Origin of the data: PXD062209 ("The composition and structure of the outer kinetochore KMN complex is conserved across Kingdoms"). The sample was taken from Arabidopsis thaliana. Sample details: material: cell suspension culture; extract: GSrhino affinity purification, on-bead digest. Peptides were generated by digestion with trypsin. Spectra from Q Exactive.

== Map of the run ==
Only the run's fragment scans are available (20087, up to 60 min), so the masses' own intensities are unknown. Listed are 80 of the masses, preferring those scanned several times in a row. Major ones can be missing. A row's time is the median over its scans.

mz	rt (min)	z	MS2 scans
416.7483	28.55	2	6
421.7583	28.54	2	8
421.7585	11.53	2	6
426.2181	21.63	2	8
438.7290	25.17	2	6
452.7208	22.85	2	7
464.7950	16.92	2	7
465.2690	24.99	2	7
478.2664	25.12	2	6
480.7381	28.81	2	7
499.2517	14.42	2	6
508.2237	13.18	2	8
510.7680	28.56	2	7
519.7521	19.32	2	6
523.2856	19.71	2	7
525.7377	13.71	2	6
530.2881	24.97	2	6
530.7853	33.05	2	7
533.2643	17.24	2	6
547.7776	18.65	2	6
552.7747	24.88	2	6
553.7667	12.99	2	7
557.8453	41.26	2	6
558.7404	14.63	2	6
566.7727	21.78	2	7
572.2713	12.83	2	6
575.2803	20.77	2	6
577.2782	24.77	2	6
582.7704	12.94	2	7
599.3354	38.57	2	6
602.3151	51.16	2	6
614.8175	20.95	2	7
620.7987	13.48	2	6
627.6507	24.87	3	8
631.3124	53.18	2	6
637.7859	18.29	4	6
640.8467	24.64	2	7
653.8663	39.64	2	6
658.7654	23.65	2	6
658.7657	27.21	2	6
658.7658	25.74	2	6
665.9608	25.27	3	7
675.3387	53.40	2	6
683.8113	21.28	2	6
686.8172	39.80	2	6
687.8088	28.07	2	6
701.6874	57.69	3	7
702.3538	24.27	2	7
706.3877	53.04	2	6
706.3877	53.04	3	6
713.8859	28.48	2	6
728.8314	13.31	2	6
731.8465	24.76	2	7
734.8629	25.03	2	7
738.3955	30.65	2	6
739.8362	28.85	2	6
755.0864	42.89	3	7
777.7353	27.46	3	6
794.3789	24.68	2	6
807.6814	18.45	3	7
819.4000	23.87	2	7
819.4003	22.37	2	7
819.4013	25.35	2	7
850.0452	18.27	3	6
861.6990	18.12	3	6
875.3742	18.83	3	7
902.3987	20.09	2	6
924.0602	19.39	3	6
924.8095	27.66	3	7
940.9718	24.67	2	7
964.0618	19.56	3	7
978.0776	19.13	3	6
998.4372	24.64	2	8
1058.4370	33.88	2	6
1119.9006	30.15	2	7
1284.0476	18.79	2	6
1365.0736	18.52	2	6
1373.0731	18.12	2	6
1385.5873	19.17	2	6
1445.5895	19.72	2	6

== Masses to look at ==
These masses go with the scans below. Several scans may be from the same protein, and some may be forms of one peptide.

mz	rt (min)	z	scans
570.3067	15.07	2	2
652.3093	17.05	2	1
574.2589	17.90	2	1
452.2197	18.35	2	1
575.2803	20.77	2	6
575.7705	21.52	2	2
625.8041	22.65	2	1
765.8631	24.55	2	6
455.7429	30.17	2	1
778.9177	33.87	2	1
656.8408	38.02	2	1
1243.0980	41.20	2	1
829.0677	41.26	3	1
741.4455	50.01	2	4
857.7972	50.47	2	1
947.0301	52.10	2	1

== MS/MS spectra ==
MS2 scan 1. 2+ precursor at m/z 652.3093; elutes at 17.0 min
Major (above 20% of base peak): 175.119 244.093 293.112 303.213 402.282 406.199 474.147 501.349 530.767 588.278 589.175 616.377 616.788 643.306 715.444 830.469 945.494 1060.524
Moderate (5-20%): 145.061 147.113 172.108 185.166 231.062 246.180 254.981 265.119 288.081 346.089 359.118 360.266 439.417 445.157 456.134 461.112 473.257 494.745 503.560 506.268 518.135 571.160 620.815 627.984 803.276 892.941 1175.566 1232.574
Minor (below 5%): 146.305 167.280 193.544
Interpretation: AGDDDDVDVVKR [99%]
Protein: Ubiquitin carboxyl-terminal hydrolase 26 (AT9943_LOCUS13164, A0A7G2ESJ4)
Fragment assignments: 175.119 -> y1, 303.213 -> y2, 402.282 -> y3, 501.349 -> y4, 616.377 -> y5, 715.444 -> y6, 830.469 -> y7, 945.494 -> y8, 473.257 -> y8++, 1060.524 -> y9, 530.767 -> y9++, 1175.566 -> y10, 588.278 -> y10++, 1232.574 -> y11, 616.788 -> y11++, 244.093 -> b3, 359.118 -> b4, 474.147 -> b5, 589.175 -> b6, 803.276 -> b8, 456.134 -> b5-H2O, 571.160 -> b6-H2O, 643.306 -> precursor-H2O++, 231.062 -> int. DD, 288.081 -> int. GDD, 346.089 -> int. DDD, 445.157 -> int. DDDV, 461.112 -> int. DDDD

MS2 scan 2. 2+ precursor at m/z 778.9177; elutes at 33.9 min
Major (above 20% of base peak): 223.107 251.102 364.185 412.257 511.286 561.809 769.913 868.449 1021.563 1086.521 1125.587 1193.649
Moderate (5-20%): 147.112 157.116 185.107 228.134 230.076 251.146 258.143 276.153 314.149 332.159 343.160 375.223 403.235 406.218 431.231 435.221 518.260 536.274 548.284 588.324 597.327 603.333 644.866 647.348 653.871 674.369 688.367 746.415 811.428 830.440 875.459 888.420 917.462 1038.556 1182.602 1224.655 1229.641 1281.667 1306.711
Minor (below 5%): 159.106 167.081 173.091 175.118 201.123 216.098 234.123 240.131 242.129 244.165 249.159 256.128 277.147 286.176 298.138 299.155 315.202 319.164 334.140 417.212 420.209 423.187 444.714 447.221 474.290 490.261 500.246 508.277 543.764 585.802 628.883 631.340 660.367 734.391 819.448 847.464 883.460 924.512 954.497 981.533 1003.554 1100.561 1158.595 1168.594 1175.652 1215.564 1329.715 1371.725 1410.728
Interpretation: SYLATPLHAEVVEK [99%]
Protein: MA3 DOMAIN-CONTAINING TRANSLATION REGULATORY FACTOR 2 (MRF2, O80548)
Fragment assignments: 147.112 -> y1, 276.153 -> y2, 375.223 -> y3, 474.290 -> y4, 603.333 -> y5, 674.369 -> y6, 811.428 -> y7, 406.218 -> y7++, 924.512 -> y8, 1021.563 -> y9, 511.286 -> y9++, 561.809 -> y10++, 1193.649 -> y11, 597.327 -> y11++, 653.871 -> y12++, 251.102 -> b2, 364.185 -> b3, 435.221 -> b4, 536.274 -> b5, 883.460 -> b8, 954.497 -> b9, 1182.602 -> b11, 1410.728 -> b13, 258.143 -> y2-H2O, 1003.554 -> y9-H2O, 588.324 -> y11-H2O++, 644.866 -> y12-H2O++, 417.212 -> b4-H2O, 518.260 -> b5-H2O, 223.107 -> a2, 508.277 -> a5, 769.913 -> precursor-H2O++, 173.091 -> int. AT, 286.176 -> int. LAT, 548.284 -> int. PLHAE, 647.348 -> int. PLHAEV

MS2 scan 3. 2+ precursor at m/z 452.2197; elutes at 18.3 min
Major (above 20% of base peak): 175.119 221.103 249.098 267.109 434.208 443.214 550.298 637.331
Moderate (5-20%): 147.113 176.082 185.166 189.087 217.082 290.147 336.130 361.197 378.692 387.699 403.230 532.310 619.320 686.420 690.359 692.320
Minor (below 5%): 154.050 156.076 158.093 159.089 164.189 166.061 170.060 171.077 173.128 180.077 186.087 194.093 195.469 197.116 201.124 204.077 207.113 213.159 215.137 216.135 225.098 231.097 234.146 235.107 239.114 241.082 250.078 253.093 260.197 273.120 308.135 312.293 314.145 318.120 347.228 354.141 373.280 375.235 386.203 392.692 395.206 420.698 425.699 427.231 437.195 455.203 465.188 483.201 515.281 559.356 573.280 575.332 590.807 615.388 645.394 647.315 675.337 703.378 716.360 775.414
Interpretation: EHSFLDR [99%]
Protein: Ubiquitin carboxyl-terminal hydrolase 26 (AT9943_LOCUS13164, A0A7G2ESJ4)
Fragment assignments: 175.119 -> y1, 290.147 -> y2, 403.230 -> y3, 550.298 -> y4, 637.331 -> y5, 387.699 -> y6++, 267.109 -> b2, 354.141 -> b3, 158.093 -> y1-NH3, 273.120 -> y2-NH3, 386.203 -> y3-NH3, 619.320 -> y5-H2O, 378.692 -> y6-H2O++, 249.098 -> b2-H2O, 336.130 -> b3-H2O, 483.201 -> b4-H2O, 239.114 -> a2, 443.214 -> precursor-H2O++, 207.113 -> int. SF-CO, 225.098 -> int. HS, 235.107 -> int. SF

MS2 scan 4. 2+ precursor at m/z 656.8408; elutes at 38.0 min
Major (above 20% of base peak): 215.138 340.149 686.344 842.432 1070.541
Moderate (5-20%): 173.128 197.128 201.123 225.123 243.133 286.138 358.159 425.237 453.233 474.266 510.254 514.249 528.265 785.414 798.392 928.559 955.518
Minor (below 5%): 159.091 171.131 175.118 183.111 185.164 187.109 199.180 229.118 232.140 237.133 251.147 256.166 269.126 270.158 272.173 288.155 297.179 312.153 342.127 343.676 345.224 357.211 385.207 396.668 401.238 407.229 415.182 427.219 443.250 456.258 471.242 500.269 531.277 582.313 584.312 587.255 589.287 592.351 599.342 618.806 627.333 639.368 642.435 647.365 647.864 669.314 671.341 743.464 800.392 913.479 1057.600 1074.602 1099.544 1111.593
Interpretation: EIDIGVPDEIGR [99%]
Protein: Cell division control protein 48 homolog A (CDC48A, P54609) (or a close relative)
Fragment assignments: 175.118 -> y1, 232.140 -> y2, 345.224 -> y3, 474.266 -> y4, 589.287 -> y5, 686.344 -> y6, 343.676 -> y6++, 785.414 -> y7, 842.432 -> y8, 955.518 -> y9, 1070.541 -> y10, 243.133 -> b2, 358.159 -> b3, 471.242 -> b4, 528.265 -> b5, 627.333 -> b6, 456.258 -> y4-H2O, 669.314 -> y6-NH3, 225.123 -> b2-H2O, 340.149 -> b3-H2O, 453.233 -> b4-H2O, 510.254 -> b5-H2O, 215.138 -> a2, 443.250 -> a4, 500.269 -> a5, 599.342 -> a6, 197.128 -> int. VP, 201.123 -> int. ID-CO, 229.118 -> int. ID, 286.138 -> int. DIG, 312.153 -> int. VPD, 342.127 -> int. PDE, 385.207 -> int. DIGV, 415.182 -> int. DEIG

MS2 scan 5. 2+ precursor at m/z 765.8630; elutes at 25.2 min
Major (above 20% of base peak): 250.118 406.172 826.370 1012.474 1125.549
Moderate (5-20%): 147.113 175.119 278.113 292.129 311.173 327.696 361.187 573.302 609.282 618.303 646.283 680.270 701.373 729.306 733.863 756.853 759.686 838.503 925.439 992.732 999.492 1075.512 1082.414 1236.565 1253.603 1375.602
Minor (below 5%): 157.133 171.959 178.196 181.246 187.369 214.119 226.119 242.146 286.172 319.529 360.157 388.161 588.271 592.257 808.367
Interpretation: NYQISVPHNESDK [99%]
Protein: Ribosome biogenesis protein BRX1 homolog 1 (BRIX1-1, Q9LE16) (or a close relative)
Fragment assignments: 147.113 -> y1, 592.257 -> y5, 826.370 -> y7, 925.439 -> y8, 1012.474 -> y9, 1125.549 -> y10, 1253.603 -> y11, 278.113 -> b2, 406.172 -> b3, 808.367 -> y7-H2O, 618.303 -> y11-H2O++, 388.161 -> b3-H2O, 588.271 -> b5-H2O, 250.118 -> a2, 756.853 -> precursor-H2O++, 292.129 -> int. YQ

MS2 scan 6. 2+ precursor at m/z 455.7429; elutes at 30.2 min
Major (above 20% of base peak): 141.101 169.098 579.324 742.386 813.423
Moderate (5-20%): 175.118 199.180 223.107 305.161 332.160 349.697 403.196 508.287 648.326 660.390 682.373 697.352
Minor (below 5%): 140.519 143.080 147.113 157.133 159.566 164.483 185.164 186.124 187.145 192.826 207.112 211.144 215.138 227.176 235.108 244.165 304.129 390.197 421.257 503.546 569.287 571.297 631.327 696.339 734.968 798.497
Interpretation: PAYASVFR [99%]
Protein: Ribosome biogenesis protein BRX1 homolog 1 (BRIX1-1, Q9LE16)
Fragment assignments: 175.118 -> y1, 421.257 -> y3, 508.287 -> y4, 579.324 -> y5, 742.386 -> y6, 813.423 -> y7, 169.098 -> b2, 332.160 -> b3, 403.196 -> b4, 305.161 -> y2-NH3, 141.101 -> a2, 207.112 -> int. AY-CO, 235.108 -> int. AY

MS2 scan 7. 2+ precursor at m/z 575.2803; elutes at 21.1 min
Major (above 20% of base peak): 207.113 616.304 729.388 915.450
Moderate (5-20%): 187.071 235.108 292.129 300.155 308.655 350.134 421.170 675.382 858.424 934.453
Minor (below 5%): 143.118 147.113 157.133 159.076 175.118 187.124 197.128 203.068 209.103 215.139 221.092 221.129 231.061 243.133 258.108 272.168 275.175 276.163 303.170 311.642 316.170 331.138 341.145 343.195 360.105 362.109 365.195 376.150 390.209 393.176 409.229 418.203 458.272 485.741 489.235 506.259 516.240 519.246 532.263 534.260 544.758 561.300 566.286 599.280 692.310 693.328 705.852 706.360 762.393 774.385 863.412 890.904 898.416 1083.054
Interpretation: AYGELPENTR [99%]
Protein: Eukaryotic translation initiation factor 4C (MXH1.2, F4K1D3)
Fragment assignments: 175.118 -> y1, 276.163 -> y2, 390.209 -> y3, 519.246 -> y4, 616.304 -> y5, 308.655 -> y5++, 729.388 -> y6, 365.195 -> y6++, 858.424 -> y7, 915.450 -> y8, 235.108 -> b2, 292.129 -> b3, 421.170 -> b4, 534.260 -> b5, 599.280 -> y5-NH3, 898.416 -> y8-NH3, 516.240 -> b5-H2O, 207.113 -> a2, 393.176 -> a4, 506.259 -> a5, 159.076 -> int. GE-CO, 187.071 -> int. GE, 215.139 -> int. EL-CO, 221.092 -> int. YG, 243.133 -> int. EL, 300.155 -> int. GEL, 341.145 -> int. PEN, 350.134 -> int. YGE

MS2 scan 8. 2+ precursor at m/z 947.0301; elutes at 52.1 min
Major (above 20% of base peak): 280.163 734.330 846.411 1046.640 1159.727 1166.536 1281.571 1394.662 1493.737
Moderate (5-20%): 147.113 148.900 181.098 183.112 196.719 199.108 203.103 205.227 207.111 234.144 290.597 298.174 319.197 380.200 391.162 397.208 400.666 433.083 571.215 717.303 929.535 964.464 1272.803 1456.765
Interpretation: TEFENILVTLTSIITAK [85%]
Protein: MMS19 nucleotide excision repair protein homolog (MMS19, Q0WVF8)
Fragment assignments: 147.113 -> y1, 319.197 -> y3, 1046.640 -> y10, 1159.727 -> y11, 1272.803 -> y12, 734.330 -> b6, 717.303 -> b6-NH3, 203.103 -> a2, 391.162 -> int. FEN

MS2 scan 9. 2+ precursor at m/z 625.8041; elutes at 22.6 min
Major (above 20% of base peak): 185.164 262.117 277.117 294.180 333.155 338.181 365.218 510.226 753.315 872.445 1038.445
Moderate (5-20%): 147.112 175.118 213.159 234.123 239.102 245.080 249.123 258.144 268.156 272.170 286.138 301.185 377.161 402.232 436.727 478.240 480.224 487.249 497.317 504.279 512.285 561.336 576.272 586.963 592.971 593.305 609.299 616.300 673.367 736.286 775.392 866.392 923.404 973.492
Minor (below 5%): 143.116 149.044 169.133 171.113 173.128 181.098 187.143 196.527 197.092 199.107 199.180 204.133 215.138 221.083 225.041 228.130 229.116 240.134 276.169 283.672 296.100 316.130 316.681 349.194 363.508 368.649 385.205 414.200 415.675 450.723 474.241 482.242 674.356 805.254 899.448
Interpretation: no peptide assigned

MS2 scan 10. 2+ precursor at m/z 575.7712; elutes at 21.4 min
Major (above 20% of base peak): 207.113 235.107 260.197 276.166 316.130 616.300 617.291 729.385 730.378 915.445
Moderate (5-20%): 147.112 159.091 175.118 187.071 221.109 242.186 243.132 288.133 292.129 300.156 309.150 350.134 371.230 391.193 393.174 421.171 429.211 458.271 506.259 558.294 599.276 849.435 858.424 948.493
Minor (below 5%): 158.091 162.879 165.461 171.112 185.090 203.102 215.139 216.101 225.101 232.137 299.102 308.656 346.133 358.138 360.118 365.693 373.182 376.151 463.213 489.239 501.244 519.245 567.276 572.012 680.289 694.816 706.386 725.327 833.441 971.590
Compared with scan 7, this peptide measures about 0.98 Da heavier. Shared peaks include scan 7's b2, b3, b4, y1 and y2. Shifted by that mass, divided by the ion's charge: scan 7's y3 to 391.193, y5 to 617.291, y5++ to 309.150, y6 to 730.378, y6++ to 365.693.
Interpretation: AYGELPEN[+0.9840]TR [95%]
Protein: Eukaryotic translation initiation factor 4C (MXH1.2, F4K1D3)
Fragment assignments: 175.118 -> y1, 276.166 -> y2, 391.193 -> y3, 617.291 -> y5, 309.150 -> y5++, 730.378 -> y6, 365.693 -> y6++, 235.107 -> b2, 292.129 -> b3, 421.171 -> b4, 158.091 -> y1-NH3, 373.182 -> y3-H2O, 599.276 -> y5-H2O, 207.113 -> a2, 393.174 -> a4, 300.156 -> int. GEL, 350.134 -> int. YGE

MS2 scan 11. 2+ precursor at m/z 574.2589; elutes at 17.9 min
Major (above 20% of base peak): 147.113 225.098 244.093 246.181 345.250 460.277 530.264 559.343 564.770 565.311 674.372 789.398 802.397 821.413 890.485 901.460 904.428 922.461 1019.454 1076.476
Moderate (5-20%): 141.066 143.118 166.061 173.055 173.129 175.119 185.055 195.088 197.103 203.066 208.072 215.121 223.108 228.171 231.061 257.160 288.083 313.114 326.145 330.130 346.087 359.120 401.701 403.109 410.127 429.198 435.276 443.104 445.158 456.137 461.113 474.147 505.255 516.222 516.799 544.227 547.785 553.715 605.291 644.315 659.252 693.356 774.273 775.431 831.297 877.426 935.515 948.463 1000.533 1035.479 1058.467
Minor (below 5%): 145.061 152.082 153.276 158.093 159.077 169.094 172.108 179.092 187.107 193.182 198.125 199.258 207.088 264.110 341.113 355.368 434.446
Relative to scan 1, the neutral mass is about 156.10 Da lighter. Recurring here: scan 1's b3, b4 and b5. Shifted by that mass: that scan's y2 to 147.113 (y1 here), y3 to 246.181 (y2 here), y4 to 345.250 (y3 here), y5 to 460.277 (y4 here), y6 to 559.343 (y5 here).
Interpretation: AGDDDDVDVVK [99%]
Protein: Ubiquitin carboxyl-terminal hydrolase 26 (AT9943_LOCUS13164, A0A7G2ESJ4)
Fragment assignments: 147.113 -> y1, 246.181 -> y2, 345.250 -> y3, 460.277 -> y4, 559.343 -> y5, 674.372 -> y6, 789.398 -> y7, 904.428 -> y8, 1019.454 -> y9, 1076.476 -> y10, 244.093 -> b3, 359.120 -> b4, 474.147 -> b5, 228.171 -> y2-H2O, 1058.467 -> y10-H2O, 341.113 -> b4-H2O, 456.137 -> b5-H2O, 145.061 -> int. GD-CO, 173.055 -> int. GD, 203.066 -> int. DD-CO, 231.061 -> int. DD, 288.083 -> int. GDD, 330.130 -> int. DDV, 346.087 -> int. DDD, 403.109 -> int. GDDD, 429.198 -> int. DVDV, 445.158 -> int. DDDV, 461.113 -> int. DDDD

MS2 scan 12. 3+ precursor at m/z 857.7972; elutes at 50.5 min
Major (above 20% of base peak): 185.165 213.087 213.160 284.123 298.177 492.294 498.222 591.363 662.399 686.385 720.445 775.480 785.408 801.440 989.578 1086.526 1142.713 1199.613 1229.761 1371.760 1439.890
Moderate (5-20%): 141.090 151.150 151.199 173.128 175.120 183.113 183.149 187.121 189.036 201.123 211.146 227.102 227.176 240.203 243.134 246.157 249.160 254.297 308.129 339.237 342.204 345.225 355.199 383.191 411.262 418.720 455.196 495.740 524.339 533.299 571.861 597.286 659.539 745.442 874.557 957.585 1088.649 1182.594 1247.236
Interpretation: LVASADDLSVDIPDAVDVLAVFVAR via the M+1 peak [99%]
Protein: MA3 DOMAIN-CONTAINING TRANSLATION REGULATORY FACTOR 2 (MRF2, O80548)
Fragment assignments: 175.120 -> y1, 246.157 -> y2, 345.225 -> y3, 492.294 -> y4, 591.363 -> y5, 662.399 -> y6, 775.480 -> y7, 874.557 -> y8, 989.578 -> y9, 1088.649 -> y10, 1371.760 -> y13, 686.385 -> y13++, 213.160 -> b2, 785.408 -> b8, 1086.526 -> b11, 1199.613 -> b12, 185.165 -> a2, 173.128 -> int. LS-CO, 183.113 -> int. LS-H2O, 183.149 -> int. IP-CO, 201.123 -> int. LS, 211.146 -> int. IP, 213.087 -> int. PD, 284.123 -> int. PDA, 383.191 -> int. PDAV, 498.222 -> int. PDAVD, 597.286 -> int. PDAVDV

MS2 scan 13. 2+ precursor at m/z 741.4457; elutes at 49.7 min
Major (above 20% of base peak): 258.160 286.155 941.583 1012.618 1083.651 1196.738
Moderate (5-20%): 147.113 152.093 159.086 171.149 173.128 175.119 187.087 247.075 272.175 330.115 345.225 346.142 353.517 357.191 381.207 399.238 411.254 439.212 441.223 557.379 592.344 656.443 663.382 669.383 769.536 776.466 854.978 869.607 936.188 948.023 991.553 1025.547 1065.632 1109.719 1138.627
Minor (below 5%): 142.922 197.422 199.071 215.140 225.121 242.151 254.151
Interpretation: VWIAAGDIVLVGLR [99%]
Protein: a variant or close relative of Eukaryotic translation initiation factor 4C (MXH1.2, F4K1D3)
Fragment assignments: 175.119 -> y1, 345.225 -> y3, 557.379 -> y5, 656.443 -> y6, 769.536 -> y7, 941.583 -> y9, 1012.618 -> y10, 1083.651 -> y11, 1196.738 -> y12, 286.155 -> b2, 399.238 -> b3, 1065.632 -> y11-H2O, 258.160 -> a2
Likely co-fragmented peptide: MDVFNTFIDLLR (2+, m/z 742.38): 247.075 -> b2, 346.142 -> b3, 776.466 -> y6, 991.553 -> y8, 1138.627 -> y9

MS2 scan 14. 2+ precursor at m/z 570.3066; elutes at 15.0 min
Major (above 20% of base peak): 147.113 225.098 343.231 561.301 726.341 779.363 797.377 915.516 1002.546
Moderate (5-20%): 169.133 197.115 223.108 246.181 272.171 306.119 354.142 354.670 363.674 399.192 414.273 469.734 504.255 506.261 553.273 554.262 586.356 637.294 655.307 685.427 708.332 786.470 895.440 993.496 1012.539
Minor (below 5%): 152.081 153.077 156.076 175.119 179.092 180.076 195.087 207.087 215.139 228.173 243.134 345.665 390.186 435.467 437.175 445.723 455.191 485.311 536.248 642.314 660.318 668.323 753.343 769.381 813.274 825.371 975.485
Interpretation: HSETVTAAPVK [99%]
Protein: Ribosome biogenesis protein BRX1 homolog 1 (BRIX1-1, Q9LE16)
Fragment assignments: 147.113 -> y1, 246.181 -> y2, 343.231 -> y3, 414.273 -> y4, 485.311 -> y5, 586.356 -> y6, 685.427 -> y7, 786.470 -> y8, 915.516 -> y9, 1002.546 -> y10, 225.098 -> b2, 354.142 -> b3, 455.191 -> b4, 554.262 -> b5, 655.307 -> b6, 726.341 -> b7, 363.674 -> b7++, 797.377 -> b8, 399.192 -> b8++, 993.496 -> b10, 207.087 -> b2-H2O, 437.175 -> b4-H2O, 536.248 -> b5-H2O, 637.294 -> b6-H2O, 708.332 -> b7-H2O, 354.670 -> b7-H2O++, 779.363 -> b8-H2O, 390.186 -> b8-H2O++, 975.485 -> b10-H2O, 769.381 -> a8, 561.301 -> precursor-H2O++

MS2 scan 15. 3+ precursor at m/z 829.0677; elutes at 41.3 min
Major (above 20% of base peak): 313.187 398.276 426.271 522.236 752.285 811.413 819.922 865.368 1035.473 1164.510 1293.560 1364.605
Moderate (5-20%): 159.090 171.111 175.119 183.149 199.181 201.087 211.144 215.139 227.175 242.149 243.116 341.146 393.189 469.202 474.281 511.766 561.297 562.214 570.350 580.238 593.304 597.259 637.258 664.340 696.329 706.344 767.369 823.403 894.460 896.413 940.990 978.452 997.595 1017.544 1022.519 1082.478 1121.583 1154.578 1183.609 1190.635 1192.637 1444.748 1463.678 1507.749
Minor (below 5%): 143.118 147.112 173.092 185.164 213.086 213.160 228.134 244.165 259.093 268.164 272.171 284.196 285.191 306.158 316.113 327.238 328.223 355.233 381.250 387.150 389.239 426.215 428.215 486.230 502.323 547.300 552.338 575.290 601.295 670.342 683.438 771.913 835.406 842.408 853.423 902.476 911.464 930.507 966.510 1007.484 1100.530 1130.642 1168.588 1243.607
Interpretation: AALGLPDQQQVAEEGIIDDESMR [99%]
Protein: Ubiquitin carboxyl-terminal hydrolase 26 (AT9943_LOCUS13164, A0A7G2ESJ4)
Fragment assignments: 175.119 -> y1, 306.158 -> y2, 393.189 -> y3, 522.236 -> y4, 637.258 -> y5, 752.285 -> y6, 865.368 -> y7, 978.452 -> y8, 1035.473 -> y9, 1164.510 -> y10, 1293.560 -> y11, 1364.605 -> y12, 1463.678 -> y13, 313.187 -> b4, 426.271 -> b5, 894.460 -> b9, 1022.519 -> b10, 1121.583 -> b11, 1192.637 -> b12, 1507.749 -> b15, 285.191 -> a4, 398.276 -> a5, 823.403 -> precursor-NH3+++, 143.118 -> int. LG-CO, 171.111 -> int. LG, 173.092 -> int. AE-CO, 183.149 -> int. LP-CO, 199.181 -> int. II-CO, 201.087 -> int. AE, 211.144 -> int. LP, 213.086 -> int. PD, 227.175 -> int. II, 228.134 -> int. QV, 242.149 -> int. ALG, 259.093 -> int. EE, 268.164 -> int. GLP, 284.196 -> int. LGL, 316.113 -> int. EEG, 341.146 -> int. PDQ, 355.233 -> int. ALGL, 381.250 -> int. LGLP, 387.150 -> int. AEEG, 428.215 -> int. QVAE, 469.202 -> int. PDQQ, 597.259 -> int. PDQQQ, 696.329 -> int. PDQQQV

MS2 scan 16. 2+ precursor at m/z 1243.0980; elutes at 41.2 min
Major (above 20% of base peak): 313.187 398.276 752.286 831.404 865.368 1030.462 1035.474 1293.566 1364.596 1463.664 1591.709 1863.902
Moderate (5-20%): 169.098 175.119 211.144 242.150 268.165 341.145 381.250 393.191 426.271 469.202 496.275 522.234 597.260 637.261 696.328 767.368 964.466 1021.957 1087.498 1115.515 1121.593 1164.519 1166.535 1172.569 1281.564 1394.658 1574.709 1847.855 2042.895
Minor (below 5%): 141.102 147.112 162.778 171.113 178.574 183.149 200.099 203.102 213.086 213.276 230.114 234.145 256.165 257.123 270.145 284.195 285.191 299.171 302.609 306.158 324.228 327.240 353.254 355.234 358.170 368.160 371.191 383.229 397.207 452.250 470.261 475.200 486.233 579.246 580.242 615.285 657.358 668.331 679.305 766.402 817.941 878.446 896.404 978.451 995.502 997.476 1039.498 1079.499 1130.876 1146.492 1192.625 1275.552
The same neutral mass as scan 15, at another charge and at about the same time. Recurring here: scan 15's y6, y7, y8, y9, y10, y11, y12 and y13.
Interpretation: AALGLPDQQQVAEEGIIDDESMR [99%]
Protein: Ubiquitin carboxyl-terminal hydrolase 26 (AT9943_LOCUS13164, A0A7G2ESJ4)
Fragment assignments: 175.119 -> y1, 306.158 -> y2, 393.191 -> y3, 522.234 -> y4, 637.261 -> y5, 752.286 -> y6, 865.368 -> y7, 978.451 -> y8, 1035.474 -> y9, 1164.519 -> y10, 1293.566 -> y11, 1364.596 -> y12, 1463.664 -> y13, 1591.709 -> y14, 1847.855 -> y16, 1030.462 -> y18++, 1115.515 -> y20++, 256.165 -> b3, 313.187 -> b4, 426.271 -> b5, 766.402 -> b8, 1121.593 -> b11, 1192.625 -> b12, 1275.552 -> y11-H2O, 1574.709 -> y14-NH3, 2042.895 -> y18-NH3, 1021.957 -> y18-NH3++, 285.191 -> a4, 398.276 -> a5, 171.113 -> int. LG, 183.149 -> int. LP-CO, 211.144 -> int. LP, 213.086 -> int. PD, 242.150 -> int. ALG, 257.123 -> int. QQ, 268.165 -> int. GLP, 284.195 -> int. LGL, 299.171 -> int. QVA, 341.145 -> int. PDQ, 355.234 -> int. ALGL, 381.250 -> int. LGLP, 469.202 -> int. PDQQ, 597.260 -> int. PDQQQ, 696.328 -> int. PDQQQV

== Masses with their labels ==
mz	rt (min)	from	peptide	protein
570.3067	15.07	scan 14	HSETVTAAPVK	BRIX1-1
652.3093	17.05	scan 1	AGDDDDVDVVKR	Ubiquitin carboxyl-terminal hydrolase 26 (A0A7G2ESJ4)
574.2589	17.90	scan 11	AGDDDDVDVVK	Ubiquitin carboxyl-terminal hydrolase 26 (A0A7G2ESJ4)
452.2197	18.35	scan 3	EHSFLDR	Ubiquitin carboxyl-terminal hydrolase 26 (A0A7G2ESJ4)
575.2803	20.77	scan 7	AYGELPENTR	MXH1.2
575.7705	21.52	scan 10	AYGELPEN[+0.9840]TR	MXH1.2
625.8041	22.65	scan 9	no label	-
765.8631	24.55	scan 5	NYQISVPHNESDK	BRIX1-1 (or a close relative)
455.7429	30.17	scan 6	PAYASVFR	BRIX1-1
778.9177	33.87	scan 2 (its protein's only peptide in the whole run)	SYLATPLHAEVVEK	MRF2 (rests on one peptide)
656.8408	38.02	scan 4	EIDIGVPDEIGR	CDC48A (or a close relative)
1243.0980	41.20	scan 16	AALGLPDQQQVAEEGIIDDESMR	Ubiquitin carboxyl-terminal hydrolase 26 (A0A7G2ESJ4)
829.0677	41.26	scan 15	AALGLPDQQQVAEEGIIDDESMR	Ubiquitin carboxyl-terminal hydrolase 26 (A0A7G2ESJ4)
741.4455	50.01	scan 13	VWIAAGDIVLVGLR	a variant or close relative of MXH1.2
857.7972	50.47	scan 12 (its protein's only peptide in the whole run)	LVASADDLSVDIPDAVDVLAVFVAR via the M+1 peak	MRF2 (rests on one peptide)
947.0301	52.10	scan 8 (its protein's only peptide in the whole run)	TEFENILVTLTSIITAK	MMS19 (rests on one peptide)

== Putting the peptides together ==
- Scans 1, 3, 11, 15 and 16: 4 peptides of Ubiquitin carboxyl-terminal hydrolase 26 (AT9943_LOCUS13164, A0A7G2ESJ4). These scans cover residues 135-157, 169-175 and 201-212 of its 1658 residues.
- Scans 2 and 12: 2 peptides of MA3 DOMAIN-CONTAINING TRANSLATION REGULATORY FACTOR 2 (MRF2, O80548). These scans cover residues 170-194 and 229-242 of its 693 residues.
- Scans 5, 6 and 14: 3 peptides of Ribosome biogenesis protein BRX1 homolog 1 (BRIX1-1, Q9LE16). These scans cover residues 7-17, 43-50 and 213-225 of its 315 residues. 1 of the peptides could also come from a close relative.
- Scans 7, 10 and 13: 2 peptides of Eukaryotic translation initiation factor 4C (MXH1.2, F4K1D3) or of its close relatives.